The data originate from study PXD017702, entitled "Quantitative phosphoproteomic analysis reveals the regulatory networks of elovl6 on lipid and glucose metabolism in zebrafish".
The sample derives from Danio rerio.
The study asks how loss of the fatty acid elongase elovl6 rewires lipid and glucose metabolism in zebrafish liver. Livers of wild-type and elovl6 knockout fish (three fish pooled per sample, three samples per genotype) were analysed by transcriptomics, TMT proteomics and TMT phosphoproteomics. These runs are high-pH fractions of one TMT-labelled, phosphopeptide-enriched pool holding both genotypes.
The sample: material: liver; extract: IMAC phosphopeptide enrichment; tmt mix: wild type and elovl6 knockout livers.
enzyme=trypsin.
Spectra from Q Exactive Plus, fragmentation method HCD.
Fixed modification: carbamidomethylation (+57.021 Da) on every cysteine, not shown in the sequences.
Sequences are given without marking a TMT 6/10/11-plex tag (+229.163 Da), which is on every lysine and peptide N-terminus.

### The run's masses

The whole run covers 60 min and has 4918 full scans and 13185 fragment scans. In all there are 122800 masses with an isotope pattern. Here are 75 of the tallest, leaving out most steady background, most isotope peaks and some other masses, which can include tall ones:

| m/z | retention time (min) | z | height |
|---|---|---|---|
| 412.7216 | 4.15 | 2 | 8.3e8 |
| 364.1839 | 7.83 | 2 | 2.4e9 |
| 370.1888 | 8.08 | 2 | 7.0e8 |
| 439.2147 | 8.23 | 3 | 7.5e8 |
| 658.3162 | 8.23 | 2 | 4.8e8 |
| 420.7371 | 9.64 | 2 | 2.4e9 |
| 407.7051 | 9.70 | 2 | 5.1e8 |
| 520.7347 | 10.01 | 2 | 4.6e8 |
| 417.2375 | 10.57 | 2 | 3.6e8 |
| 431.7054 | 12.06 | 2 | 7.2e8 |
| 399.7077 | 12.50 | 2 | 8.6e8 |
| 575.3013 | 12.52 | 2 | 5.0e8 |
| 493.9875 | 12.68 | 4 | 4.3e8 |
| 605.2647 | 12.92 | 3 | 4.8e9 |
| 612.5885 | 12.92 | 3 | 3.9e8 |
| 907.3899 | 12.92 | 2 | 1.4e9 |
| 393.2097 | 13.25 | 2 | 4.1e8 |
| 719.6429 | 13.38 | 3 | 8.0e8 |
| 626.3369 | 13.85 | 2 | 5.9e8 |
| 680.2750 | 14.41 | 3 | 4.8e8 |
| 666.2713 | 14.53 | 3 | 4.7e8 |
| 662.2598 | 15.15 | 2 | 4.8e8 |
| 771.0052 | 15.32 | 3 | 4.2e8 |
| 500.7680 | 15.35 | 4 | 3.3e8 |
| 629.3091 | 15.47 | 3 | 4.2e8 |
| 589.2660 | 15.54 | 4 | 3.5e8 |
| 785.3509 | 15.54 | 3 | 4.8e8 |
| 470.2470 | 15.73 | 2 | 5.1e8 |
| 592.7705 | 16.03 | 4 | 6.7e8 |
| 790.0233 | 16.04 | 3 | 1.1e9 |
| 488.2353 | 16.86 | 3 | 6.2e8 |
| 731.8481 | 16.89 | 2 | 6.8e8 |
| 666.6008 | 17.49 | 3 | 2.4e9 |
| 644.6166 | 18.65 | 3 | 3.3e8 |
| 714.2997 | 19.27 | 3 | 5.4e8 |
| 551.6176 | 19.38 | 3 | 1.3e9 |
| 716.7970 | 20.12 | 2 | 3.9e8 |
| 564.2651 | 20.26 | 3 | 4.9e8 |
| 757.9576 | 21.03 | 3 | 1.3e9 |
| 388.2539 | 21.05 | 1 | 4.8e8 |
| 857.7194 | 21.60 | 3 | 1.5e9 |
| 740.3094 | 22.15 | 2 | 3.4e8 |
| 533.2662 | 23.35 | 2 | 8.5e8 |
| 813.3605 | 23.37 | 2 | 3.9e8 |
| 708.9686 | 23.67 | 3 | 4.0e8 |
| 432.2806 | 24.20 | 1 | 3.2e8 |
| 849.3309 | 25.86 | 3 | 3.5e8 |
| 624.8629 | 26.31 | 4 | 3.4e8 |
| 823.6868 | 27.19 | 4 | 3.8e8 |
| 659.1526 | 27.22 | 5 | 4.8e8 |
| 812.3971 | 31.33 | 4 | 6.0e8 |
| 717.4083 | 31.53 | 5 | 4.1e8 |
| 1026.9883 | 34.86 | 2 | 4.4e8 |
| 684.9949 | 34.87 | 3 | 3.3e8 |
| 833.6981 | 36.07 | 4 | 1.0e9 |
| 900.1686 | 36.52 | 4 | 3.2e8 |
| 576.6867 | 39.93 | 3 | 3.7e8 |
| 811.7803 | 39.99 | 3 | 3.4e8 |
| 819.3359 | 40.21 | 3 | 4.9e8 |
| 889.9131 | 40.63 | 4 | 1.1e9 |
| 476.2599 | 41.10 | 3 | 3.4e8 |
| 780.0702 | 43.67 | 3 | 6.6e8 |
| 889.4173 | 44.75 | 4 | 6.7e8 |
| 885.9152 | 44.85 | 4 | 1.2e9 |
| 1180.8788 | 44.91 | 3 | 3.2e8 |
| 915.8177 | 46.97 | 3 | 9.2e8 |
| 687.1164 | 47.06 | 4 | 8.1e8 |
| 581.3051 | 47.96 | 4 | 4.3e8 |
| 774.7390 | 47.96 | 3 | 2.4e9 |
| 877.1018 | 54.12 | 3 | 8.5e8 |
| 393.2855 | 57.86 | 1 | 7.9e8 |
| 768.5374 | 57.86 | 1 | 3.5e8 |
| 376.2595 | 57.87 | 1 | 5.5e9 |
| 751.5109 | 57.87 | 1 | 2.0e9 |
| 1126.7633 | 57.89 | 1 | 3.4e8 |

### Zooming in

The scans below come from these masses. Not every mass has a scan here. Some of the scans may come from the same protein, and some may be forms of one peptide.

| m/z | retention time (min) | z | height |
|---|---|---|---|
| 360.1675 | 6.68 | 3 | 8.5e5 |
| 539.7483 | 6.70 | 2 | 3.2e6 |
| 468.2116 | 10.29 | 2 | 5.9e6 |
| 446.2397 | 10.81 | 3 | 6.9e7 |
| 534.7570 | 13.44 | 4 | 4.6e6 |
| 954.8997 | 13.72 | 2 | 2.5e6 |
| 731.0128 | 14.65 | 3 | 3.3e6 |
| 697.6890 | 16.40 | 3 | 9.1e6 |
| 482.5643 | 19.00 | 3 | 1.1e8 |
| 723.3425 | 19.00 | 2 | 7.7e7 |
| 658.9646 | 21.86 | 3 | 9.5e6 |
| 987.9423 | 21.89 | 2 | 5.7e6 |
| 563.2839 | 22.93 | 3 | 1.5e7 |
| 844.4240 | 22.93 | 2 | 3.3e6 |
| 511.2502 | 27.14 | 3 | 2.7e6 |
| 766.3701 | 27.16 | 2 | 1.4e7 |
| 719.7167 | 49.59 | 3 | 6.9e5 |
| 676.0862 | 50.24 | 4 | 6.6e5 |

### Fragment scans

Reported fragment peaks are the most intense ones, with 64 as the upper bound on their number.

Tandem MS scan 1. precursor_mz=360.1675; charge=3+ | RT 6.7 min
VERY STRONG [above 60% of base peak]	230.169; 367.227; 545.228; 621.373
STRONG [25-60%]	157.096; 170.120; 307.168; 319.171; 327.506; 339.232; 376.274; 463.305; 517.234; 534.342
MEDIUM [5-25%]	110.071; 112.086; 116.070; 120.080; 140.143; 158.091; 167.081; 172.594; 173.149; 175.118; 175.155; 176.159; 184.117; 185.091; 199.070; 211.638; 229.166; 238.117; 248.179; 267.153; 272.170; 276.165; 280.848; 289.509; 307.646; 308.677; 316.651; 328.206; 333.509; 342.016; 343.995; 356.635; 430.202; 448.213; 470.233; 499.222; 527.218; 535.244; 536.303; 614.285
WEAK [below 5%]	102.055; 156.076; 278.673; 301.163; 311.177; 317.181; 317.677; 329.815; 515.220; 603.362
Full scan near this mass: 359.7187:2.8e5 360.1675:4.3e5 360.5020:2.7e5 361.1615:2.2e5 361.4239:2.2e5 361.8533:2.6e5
Proposed sequence: HPS(ph)EGSR, probability 0.99
From: Calmodulin-regulated spectrin-associated protein 3 isoform X1 (camsap3, A0A8M9Q5K1)
Peak assignments: imm(E) (102.055) | imm(H) (110.071) | imm(R-17) (112.086) | y1-17 (158.091) | y1 (175.118) | b1^2 (184.117) | tag ion (230.169) | b3-98^2 (267.153) | y3-18 (301.163) | y6-98^2 (307.646) | y3 (319.171) | precursor-98^3 (327.506) | a1 (339.232) | y6^2 (356.635) | b1 (367.227) | y4-18 (430.202) | y4 (448.213) | y5-98 (517.234) | y6-98 (614.285)

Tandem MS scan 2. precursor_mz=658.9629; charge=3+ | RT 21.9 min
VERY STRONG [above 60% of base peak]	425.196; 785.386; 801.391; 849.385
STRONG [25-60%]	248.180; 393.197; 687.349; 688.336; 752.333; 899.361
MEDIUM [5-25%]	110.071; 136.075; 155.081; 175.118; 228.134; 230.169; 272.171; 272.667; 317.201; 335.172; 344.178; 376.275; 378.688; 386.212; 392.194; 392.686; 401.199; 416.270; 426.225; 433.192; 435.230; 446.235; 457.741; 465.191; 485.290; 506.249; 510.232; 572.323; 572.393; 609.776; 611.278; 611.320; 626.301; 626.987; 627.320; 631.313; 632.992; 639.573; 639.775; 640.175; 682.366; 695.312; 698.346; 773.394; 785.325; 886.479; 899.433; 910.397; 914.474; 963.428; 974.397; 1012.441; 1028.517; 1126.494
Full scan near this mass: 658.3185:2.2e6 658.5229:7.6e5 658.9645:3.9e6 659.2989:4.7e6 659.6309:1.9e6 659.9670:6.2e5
Proposed sequence: SVS(ph)SDNLNPGGQSM(ox)TR, probability 0.80 / SVSS(ph)DNLNPGGQSM(ox)TR, probability 0.20
The site of the modification is ambiguous.
From: Calmodulin-regulated spectrin-associated protein 3 isoform X1 (camsap3, A0A8M9Q5K1)
Peak assignments, taking the likeliest candidate: int. PG (155.081) | y1 (175.118) | int. NL (228.134) | tag ion (230.169) | b1 (317.201) | y8-64^2 (393.197) | b2 (416.270) | y8^2 (425.196) | y4-64 (446.235) | b3-98 (485.290) | y4 (510.232) | b4-98 (572.323) | precursor-98^3 (626.301) | y6-64 (631.313) | b5-98 (687.349) | y7-64 (688.336) | y6 (695.312) | y7 (752.333) | b5 (785.325) | y8-64 (785.386) | b6-98 (801.391) | y8 (849.385) | b6 (899.361) | y9-64 (899.433) | b7-98 (914.474) | y9 (963.428) | b8-98 (1028.517) | b8 (1126.494)

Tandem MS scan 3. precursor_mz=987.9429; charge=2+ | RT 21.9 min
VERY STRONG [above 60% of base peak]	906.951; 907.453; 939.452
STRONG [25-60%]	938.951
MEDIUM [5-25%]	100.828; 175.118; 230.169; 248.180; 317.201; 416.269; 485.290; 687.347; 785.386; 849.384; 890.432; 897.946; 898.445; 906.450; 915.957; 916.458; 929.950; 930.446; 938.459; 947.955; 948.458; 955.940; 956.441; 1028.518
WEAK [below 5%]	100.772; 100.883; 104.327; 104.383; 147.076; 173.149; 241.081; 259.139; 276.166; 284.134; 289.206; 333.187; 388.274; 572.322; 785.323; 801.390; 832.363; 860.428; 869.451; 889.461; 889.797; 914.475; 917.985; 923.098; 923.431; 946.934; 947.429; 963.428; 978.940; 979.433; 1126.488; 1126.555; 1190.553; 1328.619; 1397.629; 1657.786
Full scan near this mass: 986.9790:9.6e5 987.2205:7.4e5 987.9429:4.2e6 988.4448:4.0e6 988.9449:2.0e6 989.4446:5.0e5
Proposed sequence: SVS(ph)SDNLNPGGQSM(ox)TR, probability 0.75 / SVSS(ph)DNLNPGGQSM(ox)TR, probability 0.20
The site of the modification is ambiguous.
From: Calmodulin-regulated spectrin-associated protein 3 isoform X1 (camsap3, A0A8M9Q5K1)
Peak assignments, taking the likeliest candidate: y1 (175.118) | tag ion (230.169) | y2-17 (259.139) | y2 (276.166) | a1 (289.206) | b1 (317.201) | a2 (388.274) | b2 (416.269) | b3-98 (485.290) | b4-98 (572.322) | b5-98 (687.347) | b5 (785.323) | y8-64 (785.386) | b6-98 (801.390) | y8-17 (832.363) | y8 (849.384) | b7-98 (914.475) | precursor-98^2 (938.951) | precursor-98^2+i (939.452) | precursor-64^2 (955.940) | precursor-64^2+i (956.441) | y9 (963.428) | precursor-18^2 (978.940) | precursor-17^2 (979.433) | b8-98 (1028.518) | b8 (1126.488) | y11-64 (1126.555) | y11 (1190.553) | y13-64 (1328.619)

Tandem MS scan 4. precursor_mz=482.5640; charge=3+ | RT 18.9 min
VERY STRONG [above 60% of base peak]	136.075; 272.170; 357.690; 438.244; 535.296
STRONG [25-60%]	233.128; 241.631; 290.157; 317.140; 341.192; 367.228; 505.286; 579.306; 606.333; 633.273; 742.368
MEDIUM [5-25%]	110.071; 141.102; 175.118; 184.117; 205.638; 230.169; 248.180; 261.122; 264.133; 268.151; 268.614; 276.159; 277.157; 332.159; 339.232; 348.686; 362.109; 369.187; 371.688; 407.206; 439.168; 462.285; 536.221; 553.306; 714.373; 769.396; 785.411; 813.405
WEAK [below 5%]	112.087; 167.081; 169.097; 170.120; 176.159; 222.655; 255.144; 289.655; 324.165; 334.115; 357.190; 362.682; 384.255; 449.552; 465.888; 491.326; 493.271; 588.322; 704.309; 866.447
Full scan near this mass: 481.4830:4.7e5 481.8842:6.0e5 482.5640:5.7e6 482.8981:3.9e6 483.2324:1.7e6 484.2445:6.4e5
Proposed sequence: HDPYAPPS(ph)PR, probability 0.99
From: RNA-binding protein 14 (zgc:77262, Q6P0G2)
Peak assignments: imm(H) (110.071) | imm(R-17) (112.087) | imm(Y) (136.075) | int. AP-28 (141.102) | int. AP (169.097) | y1 (175.118) | b1^2 (184.117) | tag ion (230.169) | int. PY-28 (233.128) | b2^2 (241.631) | y2-17 (255.144) | int. PY (261.122) | y5-98^2 (268.151) | y4^2 (268.614) | y2 (272.170) | b3^2 (290.157) | y5^2 (317.140) | int. PYA (332.159) | a1 (339.232) | y3-98 (341.192) | int. PPS(ph) (362.109) | b4-18^2 (362.682) | b1 (367.228) | b4^2 (371.688) | b5^2 (407.206) | y4-98 (438.244) | y3 (439.168) | y5-98 (535.296) | y4 (536.221) | b3 (579.306) | y6-98 (606.333) | y5 (633.273) | y6 (704.309) | a4 (714.373) | b4 (742.368) | y7-98 (769.396) | a5 (785.411) | b5 (813.405) | y8-98 (866.447)

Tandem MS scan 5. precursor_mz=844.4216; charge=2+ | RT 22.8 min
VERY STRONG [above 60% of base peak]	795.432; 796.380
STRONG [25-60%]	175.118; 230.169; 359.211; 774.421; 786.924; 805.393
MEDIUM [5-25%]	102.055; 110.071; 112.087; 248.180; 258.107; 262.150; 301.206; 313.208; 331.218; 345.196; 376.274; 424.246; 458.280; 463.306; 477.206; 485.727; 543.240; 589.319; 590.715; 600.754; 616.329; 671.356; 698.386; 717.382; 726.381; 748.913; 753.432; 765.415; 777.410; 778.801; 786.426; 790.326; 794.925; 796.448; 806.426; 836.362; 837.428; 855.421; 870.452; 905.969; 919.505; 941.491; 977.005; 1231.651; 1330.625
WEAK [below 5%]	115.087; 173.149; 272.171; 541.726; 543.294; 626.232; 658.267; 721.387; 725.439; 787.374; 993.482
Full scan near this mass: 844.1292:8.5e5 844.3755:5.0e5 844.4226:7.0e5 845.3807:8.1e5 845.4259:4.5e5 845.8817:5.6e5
Proposed sequence: EPSPIPS(ph)PGADRR, probability 0.99
From: Spectrin beta chain (sptbn1, A0AB13A3L2)
Peak assignments: imm(E) (102.055) | imm(R-17) (112.087) | y1 (175.118) | tag ion (230.169) | y2-18 (313.208) | y2 (331.218) | b1 (359.211) | b3 (543.294) | y12-98^2 (616.329) | y6 (671.356) | a5 (725.439) | b5 (753.432) | precursor-98^2 (795.432) | y8-98 (837.428) | b7-98 (919.505) | y12-98 (1231.651)

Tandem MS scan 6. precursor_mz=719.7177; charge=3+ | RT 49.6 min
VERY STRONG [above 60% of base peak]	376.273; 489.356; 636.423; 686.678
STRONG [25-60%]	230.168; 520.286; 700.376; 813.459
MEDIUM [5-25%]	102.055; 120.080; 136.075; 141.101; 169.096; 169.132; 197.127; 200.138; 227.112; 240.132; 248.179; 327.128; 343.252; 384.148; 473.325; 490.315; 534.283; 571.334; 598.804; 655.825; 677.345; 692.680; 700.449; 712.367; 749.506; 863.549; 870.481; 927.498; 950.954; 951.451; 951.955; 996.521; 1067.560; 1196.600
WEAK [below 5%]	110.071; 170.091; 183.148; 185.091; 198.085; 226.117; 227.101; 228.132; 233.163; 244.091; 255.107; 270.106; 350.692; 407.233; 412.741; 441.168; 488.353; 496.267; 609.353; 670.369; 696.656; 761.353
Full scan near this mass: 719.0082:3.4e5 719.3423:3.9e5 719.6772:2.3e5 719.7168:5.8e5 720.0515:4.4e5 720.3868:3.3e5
Proposed sequence: LNNELGGS(ph)AENLFLK, probability 0.99
From: Macoilin-1 (Maco1a, Q2TLY2)
Peak assignments: imm(E) (102.055) | imm(F) (120.080) | int. NL-28 (200.138) | int. NL (228.132) | tag ion (230.168) | int. NE (244.091) | b1 (343.252) | y1 (376.273) | y2 (489.356) | b3 (571.334) | y3 (636.423) | b4 (700.376) | y4 (749.506) | b5 (813.459) | y5 (863.549) | b6 (870.481) | b7 (927.498) | b8-98 (996.521) | b9-98 (1067.560) | b10-98 (1196.600)

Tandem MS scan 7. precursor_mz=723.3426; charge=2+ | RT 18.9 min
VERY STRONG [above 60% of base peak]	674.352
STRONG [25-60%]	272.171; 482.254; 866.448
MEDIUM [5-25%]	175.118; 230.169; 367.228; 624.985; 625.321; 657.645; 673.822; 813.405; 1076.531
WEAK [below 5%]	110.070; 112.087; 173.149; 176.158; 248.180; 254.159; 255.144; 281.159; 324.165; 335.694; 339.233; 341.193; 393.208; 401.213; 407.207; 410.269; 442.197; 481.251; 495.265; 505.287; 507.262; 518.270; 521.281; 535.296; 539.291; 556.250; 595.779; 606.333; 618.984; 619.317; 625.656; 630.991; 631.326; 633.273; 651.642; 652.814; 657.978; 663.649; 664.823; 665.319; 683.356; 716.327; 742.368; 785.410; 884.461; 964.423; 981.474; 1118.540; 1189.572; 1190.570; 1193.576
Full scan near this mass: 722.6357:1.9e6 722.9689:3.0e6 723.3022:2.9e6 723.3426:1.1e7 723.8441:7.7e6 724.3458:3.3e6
Same neutral mass as scan 4, at another charge and at about the same time. The peaks in common include scan 4's b1, b4, b5, b5^2, y1, y2 and y5.
Proposed sequence: HDPYAPPS(ph)PR, probability 0.99
From: RNA-binding protein 14 (zgc:77262, Q6P0G2)
Peak assignments: imm(H) (110.070) | imm(R-17) (112.087) | y1 (175.118) | tag ion (230.169) | y2-18 (254.159) | y2-17 (255.144) | y2 (272.171) | a1 (339.233) | y3-98 (341.193) | b1 (367.228) | b5^2 (407.207) | b2 (482.254) | y5-98 (535.296) | y6-98 (606.333) | y5 (633.273) | precursor-98^2 (674.352) | b4 (742.368) | a5 (785.410) | b5 (813.405) | y8-98 (866.448) | y8 (964.423) | y9-98 (981.474) | b8-98 (1076.531)

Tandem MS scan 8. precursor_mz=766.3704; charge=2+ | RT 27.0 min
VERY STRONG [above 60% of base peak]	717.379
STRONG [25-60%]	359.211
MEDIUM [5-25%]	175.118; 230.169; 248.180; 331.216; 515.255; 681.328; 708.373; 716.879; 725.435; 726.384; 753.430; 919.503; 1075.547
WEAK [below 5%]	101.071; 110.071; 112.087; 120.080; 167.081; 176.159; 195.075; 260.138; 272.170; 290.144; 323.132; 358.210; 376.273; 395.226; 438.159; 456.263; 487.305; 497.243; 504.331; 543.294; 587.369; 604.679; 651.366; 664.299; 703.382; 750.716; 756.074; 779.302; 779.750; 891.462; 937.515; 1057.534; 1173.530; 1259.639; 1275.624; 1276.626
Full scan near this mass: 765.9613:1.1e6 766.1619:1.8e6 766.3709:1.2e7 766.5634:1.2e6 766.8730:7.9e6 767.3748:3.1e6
Compared with scan 5, the neutral mass is about 156.10 Da lighter. The peaks in common include that scan's b1, b3, b5 and y1. Moved by the same mass: that scan's y6 to 515.255 (y5 here).
Proposed sequence: EPSPIPS(ph)PGADR, probability 0.99
From: Spectrin beta chain (sptbn1, A0AB13A3L2)
Peak assignments: imm(R-17) (112.087) | y1 (175.118) | tag ion (230.169) | y2 (290.144) | a1 (331.216) | b1 (359.211) | int. PSPI (395.226) | b2 (456.263) | y5-18 (497.243) | y5 (515.255) | b3 (543.294) | y7-98 (681.328) | precursor-98^2 (717.379) | a5 (725.435) | b5 (753.430) | y7 (779.302) | y9-98 (891.462) | b7-98 (919.503) | y11-98 (1075.547) | y11 (1173.530) | b11-98 (1259.639)

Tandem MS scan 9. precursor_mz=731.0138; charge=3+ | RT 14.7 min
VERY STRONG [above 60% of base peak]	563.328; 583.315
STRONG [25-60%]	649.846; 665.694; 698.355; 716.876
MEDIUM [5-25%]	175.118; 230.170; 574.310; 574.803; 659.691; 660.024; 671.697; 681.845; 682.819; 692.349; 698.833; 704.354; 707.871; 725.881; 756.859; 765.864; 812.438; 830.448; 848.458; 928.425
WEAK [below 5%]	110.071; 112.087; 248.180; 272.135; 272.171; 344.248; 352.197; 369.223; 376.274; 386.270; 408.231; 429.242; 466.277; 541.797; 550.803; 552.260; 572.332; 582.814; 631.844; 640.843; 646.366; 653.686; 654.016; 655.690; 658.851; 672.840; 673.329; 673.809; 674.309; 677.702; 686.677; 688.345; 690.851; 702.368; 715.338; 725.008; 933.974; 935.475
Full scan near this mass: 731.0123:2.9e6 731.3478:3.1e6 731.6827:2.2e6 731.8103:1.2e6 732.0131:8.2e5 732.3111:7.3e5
Proposed sequence: RGEERPQT(ph)PST(ph)PPPPR, probability 0.80 / RGEERPQT(ph)PS(ph)TPPPPR, probability 0.20
The site of the modification is ambiguous.
From: Calmodulin-regulated spectrin-associated protein 3 isoform X1 (camsap3, A0A8M9Q5K1)
Peak assignments, taking the likeliest candidate: imm(R-17) (112.087) | y1 (175.118) | tag ion (230.170) | y2 (272.171) | y3-17 (352.197) | y3 (369.223) | b1 (386.270) | b5^2 (429.242) | y4 (466.277) | b7^2 (541.797) | y5 (563.328) | b3 (572.332) | b8-98^2 (583.315) | b9-98^2 (631.844) | y6-98 (646.366) | precursor-98^3 (698.355) | b10-18^2 (715.338) | precursor-18^3 (725.008) | b11-98^2 (765.864) | y8-98 (830.448) | y8 (928.425)

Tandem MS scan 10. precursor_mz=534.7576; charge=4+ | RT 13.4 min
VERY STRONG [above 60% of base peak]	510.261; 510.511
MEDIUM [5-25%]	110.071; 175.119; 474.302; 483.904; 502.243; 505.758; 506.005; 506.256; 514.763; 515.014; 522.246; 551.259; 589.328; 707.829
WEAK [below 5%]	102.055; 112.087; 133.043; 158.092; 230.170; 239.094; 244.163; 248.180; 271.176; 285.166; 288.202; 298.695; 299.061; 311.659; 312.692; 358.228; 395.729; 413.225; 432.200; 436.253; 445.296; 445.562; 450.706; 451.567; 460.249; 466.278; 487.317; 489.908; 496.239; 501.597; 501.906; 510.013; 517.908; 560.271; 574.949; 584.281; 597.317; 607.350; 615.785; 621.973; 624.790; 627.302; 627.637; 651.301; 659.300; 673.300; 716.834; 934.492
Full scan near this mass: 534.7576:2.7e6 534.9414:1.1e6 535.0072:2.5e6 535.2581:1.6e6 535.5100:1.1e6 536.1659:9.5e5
Proposed sequence: TRHPS(ph)EGSRDDDSVLR, probability 0.98
From: Calmodulin-regulated spectrin-associated protein 3 isoform X1 (camsap3, A0A8M9Q5K1)
Peak assignments: imm(E) (102.055) | imm(H) (110.071) | imm(R-17) (112.087) | y1-17 (158.092) | y1 (175.119) | tag ion (230.170) | b2^2 (244.163) | y2-17 (271.176) | y2 (288.202) | b3^2 (312.692) | b5-98^2 (395.729) | b6-98^2 (460.249) | y4 (474.302) | b2 (487.317) | precursor-98^4 (510.261) | precursor-98^4+i (510.511) | y10^2 (560.271) | y5 (589.328) | b3-17 (607.350) | y11-18^2 (615.785) | y11^2 (624.790) | y12-98^2 (659.300) | b10-18^2 (707.829) | b10^2 (716.834)

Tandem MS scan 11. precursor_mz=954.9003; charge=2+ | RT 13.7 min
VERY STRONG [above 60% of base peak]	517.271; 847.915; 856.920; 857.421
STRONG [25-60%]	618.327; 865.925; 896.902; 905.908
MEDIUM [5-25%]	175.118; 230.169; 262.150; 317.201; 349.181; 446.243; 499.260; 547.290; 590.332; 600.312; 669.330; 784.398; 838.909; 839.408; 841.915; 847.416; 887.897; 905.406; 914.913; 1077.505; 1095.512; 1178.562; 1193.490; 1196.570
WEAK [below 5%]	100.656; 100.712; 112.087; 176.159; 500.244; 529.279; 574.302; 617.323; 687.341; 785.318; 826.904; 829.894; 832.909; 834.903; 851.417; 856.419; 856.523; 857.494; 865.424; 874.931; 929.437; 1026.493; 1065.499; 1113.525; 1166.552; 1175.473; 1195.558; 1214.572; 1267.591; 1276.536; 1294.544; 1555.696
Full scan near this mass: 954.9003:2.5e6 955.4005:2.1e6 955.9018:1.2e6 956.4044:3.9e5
Proposed sequence: SETAPS(ph)NQST(ph)PASSR, probability 0.99
From: Spectrin beta chain (sptbn1, A0AB13A3L2)
Peak assignments: imm(R-17) (112.087) | y1 (175.118) | tag ion (230.169) | y2 (262.150) | b1 (317.201) | y3 (349.181) | b2 (446.243) | y5-18 (499.260) | y5-17 (500.244) | y5 (517.271) | b3-18 (529.279) | b3 (547.290) | a4 (590.332) | b4-18 (600.312) | b4 (618.327) | y7-98 (687.341) | b6-98 (784.398) | y7 (785.318) | precursor-98^2 (905.908) | y9-98 (929.437) | b8-98 (1026.493) | b9-98 (1113.525) | b9-18 (1193.490) | b10-98 (1294.544)

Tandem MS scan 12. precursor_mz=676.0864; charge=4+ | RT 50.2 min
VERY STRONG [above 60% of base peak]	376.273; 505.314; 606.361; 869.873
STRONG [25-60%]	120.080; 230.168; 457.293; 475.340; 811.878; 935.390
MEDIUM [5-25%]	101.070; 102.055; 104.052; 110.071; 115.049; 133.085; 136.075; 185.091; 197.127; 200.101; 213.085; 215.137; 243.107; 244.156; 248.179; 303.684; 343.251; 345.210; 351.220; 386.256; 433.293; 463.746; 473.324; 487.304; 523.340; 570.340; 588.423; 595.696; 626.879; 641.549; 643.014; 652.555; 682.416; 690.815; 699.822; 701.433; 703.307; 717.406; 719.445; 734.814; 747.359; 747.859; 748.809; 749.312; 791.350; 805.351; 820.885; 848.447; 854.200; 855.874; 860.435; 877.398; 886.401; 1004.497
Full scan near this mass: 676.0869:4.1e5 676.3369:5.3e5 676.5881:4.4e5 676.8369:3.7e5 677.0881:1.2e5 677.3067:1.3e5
Proposed sequence: INPYMSS(ph)PCHIEMILTEK, probability 0.75 / INPYMS(ph)SPCHIEMILTEK, probability 0.25
The site of the modification is ambiguous.
From: Large ribosomal subunit protein uL22 (rpl17, Q7T1K0)
Peak assignments, taking the likeliest candidate: imm(E) (102.055) | imm(M) (104.052) | imm(H) (110.071) | imm(Y) (136.075) | int. LT-18 (197.127) | int. LT (215.137) | tag ion (230.168) | y2-18^2 (244.156) | y3^2 (303.684) | b1 (343.251) | y4-18^2 (351.220) | y1 (376.273) | b2 (457.293) | y2-18 (487.304) | y2 (505.314) | y3 (606.361) | b10-98^2 (699.822) | y4-18 (701.433) | b4 (717.406) | y4 (719.445) | b10^2 (748.809) | b10^2+i (749.312) | b11^2 (805.351) | b12-98^2 (820.885) | b5 (848.447) | b12^2 (869.873) | b13-98^2 (886.401) | b13^2 (935.390) | b7-98 (1004.497)

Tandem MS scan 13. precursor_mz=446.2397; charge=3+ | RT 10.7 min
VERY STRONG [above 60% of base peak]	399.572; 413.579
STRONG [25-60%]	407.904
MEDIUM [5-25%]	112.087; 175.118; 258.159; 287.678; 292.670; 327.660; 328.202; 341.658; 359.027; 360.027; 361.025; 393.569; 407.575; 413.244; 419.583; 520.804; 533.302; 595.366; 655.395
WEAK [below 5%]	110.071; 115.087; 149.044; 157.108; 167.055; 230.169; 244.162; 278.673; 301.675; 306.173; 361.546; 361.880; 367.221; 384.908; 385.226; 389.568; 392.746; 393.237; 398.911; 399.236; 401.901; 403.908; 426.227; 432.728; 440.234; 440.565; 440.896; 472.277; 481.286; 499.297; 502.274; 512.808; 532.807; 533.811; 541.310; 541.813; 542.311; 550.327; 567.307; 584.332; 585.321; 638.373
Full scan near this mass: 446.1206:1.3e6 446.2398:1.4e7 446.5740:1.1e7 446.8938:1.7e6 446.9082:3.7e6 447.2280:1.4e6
Proposed sequence: unidentified

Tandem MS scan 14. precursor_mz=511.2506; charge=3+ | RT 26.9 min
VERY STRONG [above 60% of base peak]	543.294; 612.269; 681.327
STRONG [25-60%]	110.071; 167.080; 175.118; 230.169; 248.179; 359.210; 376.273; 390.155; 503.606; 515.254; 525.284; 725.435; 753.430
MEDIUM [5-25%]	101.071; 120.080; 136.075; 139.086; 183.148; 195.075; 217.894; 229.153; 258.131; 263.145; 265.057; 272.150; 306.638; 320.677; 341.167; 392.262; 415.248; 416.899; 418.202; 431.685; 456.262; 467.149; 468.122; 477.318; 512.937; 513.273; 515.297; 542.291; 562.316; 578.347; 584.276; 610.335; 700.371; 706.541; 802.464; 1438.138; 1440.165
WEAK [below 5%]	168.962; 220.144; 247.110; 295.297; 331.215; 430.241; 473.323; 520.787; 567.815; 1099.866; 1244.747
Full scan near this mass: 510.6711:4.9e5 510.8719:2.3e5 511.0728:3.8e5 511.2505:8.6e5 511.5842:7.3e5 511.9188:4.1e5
The same neutral mass as scan 8, in a different charge state and at about the same time. Recurring here: that scan's b1, b2, b3, b5, y1 and y5.
Proposed sequence: EPSPIPS(ph)PGADR, probability 0.99
From: Spectrin beta chain (sptbn1, A0AB13A3L2)
Peak assignments: y1 (175.118) | tag ion (230.169) | y5^2 (258.131) | int. PS(ph) (265.057) | a1 (331.215) | y7-98^2 (341.167) | b1 (359.210) | y7^2 (390.155) | y4 (418.202) | b2 (456.262) | y5 (515.254) | a3 (515.297) | b3-18 (525.284) | b3 (543.294) | y6-98 (584.276) | y7-98 (681.327) | a5 (725.435) | b5 (753.430)

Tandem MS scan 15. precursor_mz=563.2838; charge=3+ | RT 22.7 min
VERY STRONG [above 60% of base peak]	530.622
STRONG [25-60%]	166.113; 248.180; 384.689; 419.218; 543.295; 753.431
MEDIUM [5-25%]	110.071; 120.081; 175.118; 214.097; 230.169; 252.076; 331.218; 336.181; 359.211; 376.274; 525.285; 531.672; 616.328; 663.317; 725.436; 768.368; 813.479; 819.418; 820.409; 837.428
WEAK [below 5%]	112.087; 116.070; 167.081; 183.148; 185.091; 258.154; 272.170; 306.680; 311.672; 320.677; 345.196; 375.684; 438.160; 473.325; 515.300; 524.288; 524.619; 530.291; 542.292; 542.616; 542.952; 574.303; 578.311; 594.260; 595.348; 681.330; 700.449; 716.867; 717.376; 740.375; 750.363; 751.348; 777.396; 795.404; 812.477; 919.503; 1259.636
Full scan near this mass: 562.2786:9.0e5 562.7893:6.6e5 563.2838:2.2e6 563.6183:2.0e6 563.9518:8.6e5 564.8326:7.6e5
Same neutral mass as scan 5, in a different charge state and at about the same time. Recurring here: that scan's b1, b3, b5, y1 and y2.
Proposed sequence: EPSPIPS(ph)PGADRR, probability 0.99
From: Spectrin beta chain (sptbn1, A0AB13A3L2)
Peak assignments: imm(R-17) (112.087) | y2^2 (166.113) | int. PS-18 (167.081) | y1 (175.118) | int. PS (185.091) | tag ion (230.169) | y2 (331.218) | y6^2 (336.181) | b1 (359.211) | y8-98^2 (419.218) | a3 (515.300) | y10-98^2 (524.288) | b3-18 (525.285) | precursor-98^3 (530.622) | b3 (543.295) | y5 (574.303) | y12-98^2 (616.328) | a5 (725.436) | y7-98 (740.375) | b5 (753.431) | y8-98 (837.428) | b7-98 (919.503) | b11-98 (1259.636)

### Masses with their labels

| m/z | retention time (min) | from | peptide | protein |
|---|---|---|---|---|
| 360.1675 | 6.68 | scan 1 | HPS(ph)EGSR | camsap3 |
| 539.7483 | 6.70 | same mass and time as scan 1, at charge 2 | HPS(ph)EGSR | camsap3 |
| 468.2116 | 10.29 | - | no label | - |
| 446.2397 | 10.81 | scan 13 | no label | - |
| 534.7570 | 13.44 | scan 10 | TRHPS(ph)EGSRDDDSVLR | camsap3 |
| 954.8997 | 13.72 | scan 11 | SETAPS(ph)NQST(ph)PASSR | sptbn1 |
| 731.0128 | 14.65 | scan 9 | RGEERPQT(ph)PST(ph)PPPPR (site uncertain) | camsap3 |
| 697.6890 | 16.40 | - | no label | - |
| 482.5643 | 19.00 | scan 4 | HDPYAPPS(ph)PR | RNA-binding protein 14 (Q6P0G2) |
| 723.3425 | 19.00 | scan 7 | HDPYAPPS(ph)PR | RNA-binding protein 14 (Q6P0G2) |
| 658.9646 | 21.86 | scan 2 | SVS(ph)SDNLNPGGQSM(ox)TR (site uncertain) | camsap3 |
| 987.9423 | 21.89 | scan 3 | SVS(ph)SDNLNPGGQSM(ox)TR (site uncertain) | camsap3 |
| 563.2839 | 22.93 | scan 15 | EPSPIPS(ph)PGADRR | sptbn1 |
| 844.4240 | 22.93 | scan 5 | EPSPIPS(ph)PGADRR | sptbn1 |
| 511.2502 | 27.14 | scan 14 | EPSPIPS(ph)PGADR | sptbn1 |
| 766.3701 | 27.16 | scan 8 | EPSPIPS(ph)PGADR | sptbn1 |
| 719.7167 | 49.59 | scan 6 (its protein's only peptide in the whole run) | LNNELGGS(ph)AENLFLK | Maco1a (rests on one peptide) |
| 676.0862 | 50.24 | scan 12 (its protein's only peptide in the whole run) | INPYMSS(ph)PCHIEMILTEK (site uncertain) | rpl17 (rests on one peptide) |

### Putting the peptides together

- Scans 1, 2, 3, 9 and 10: 4 peptides of Calmodulin-regulated spectrin-associated protein 3 isoform X1 (camsap3, A0A8M9Q5K1). These scans cover residues 434-449, 572-587 and 1138-1153 of its 1431 residues.
- Scans 5, 8, 11, 14 and 15: 3 peptides of Spectrin beta chain (sptbn1, A0AB13A3L2). These scans cover residues 2071-2083 and 2219-2233 of its 2272 residues.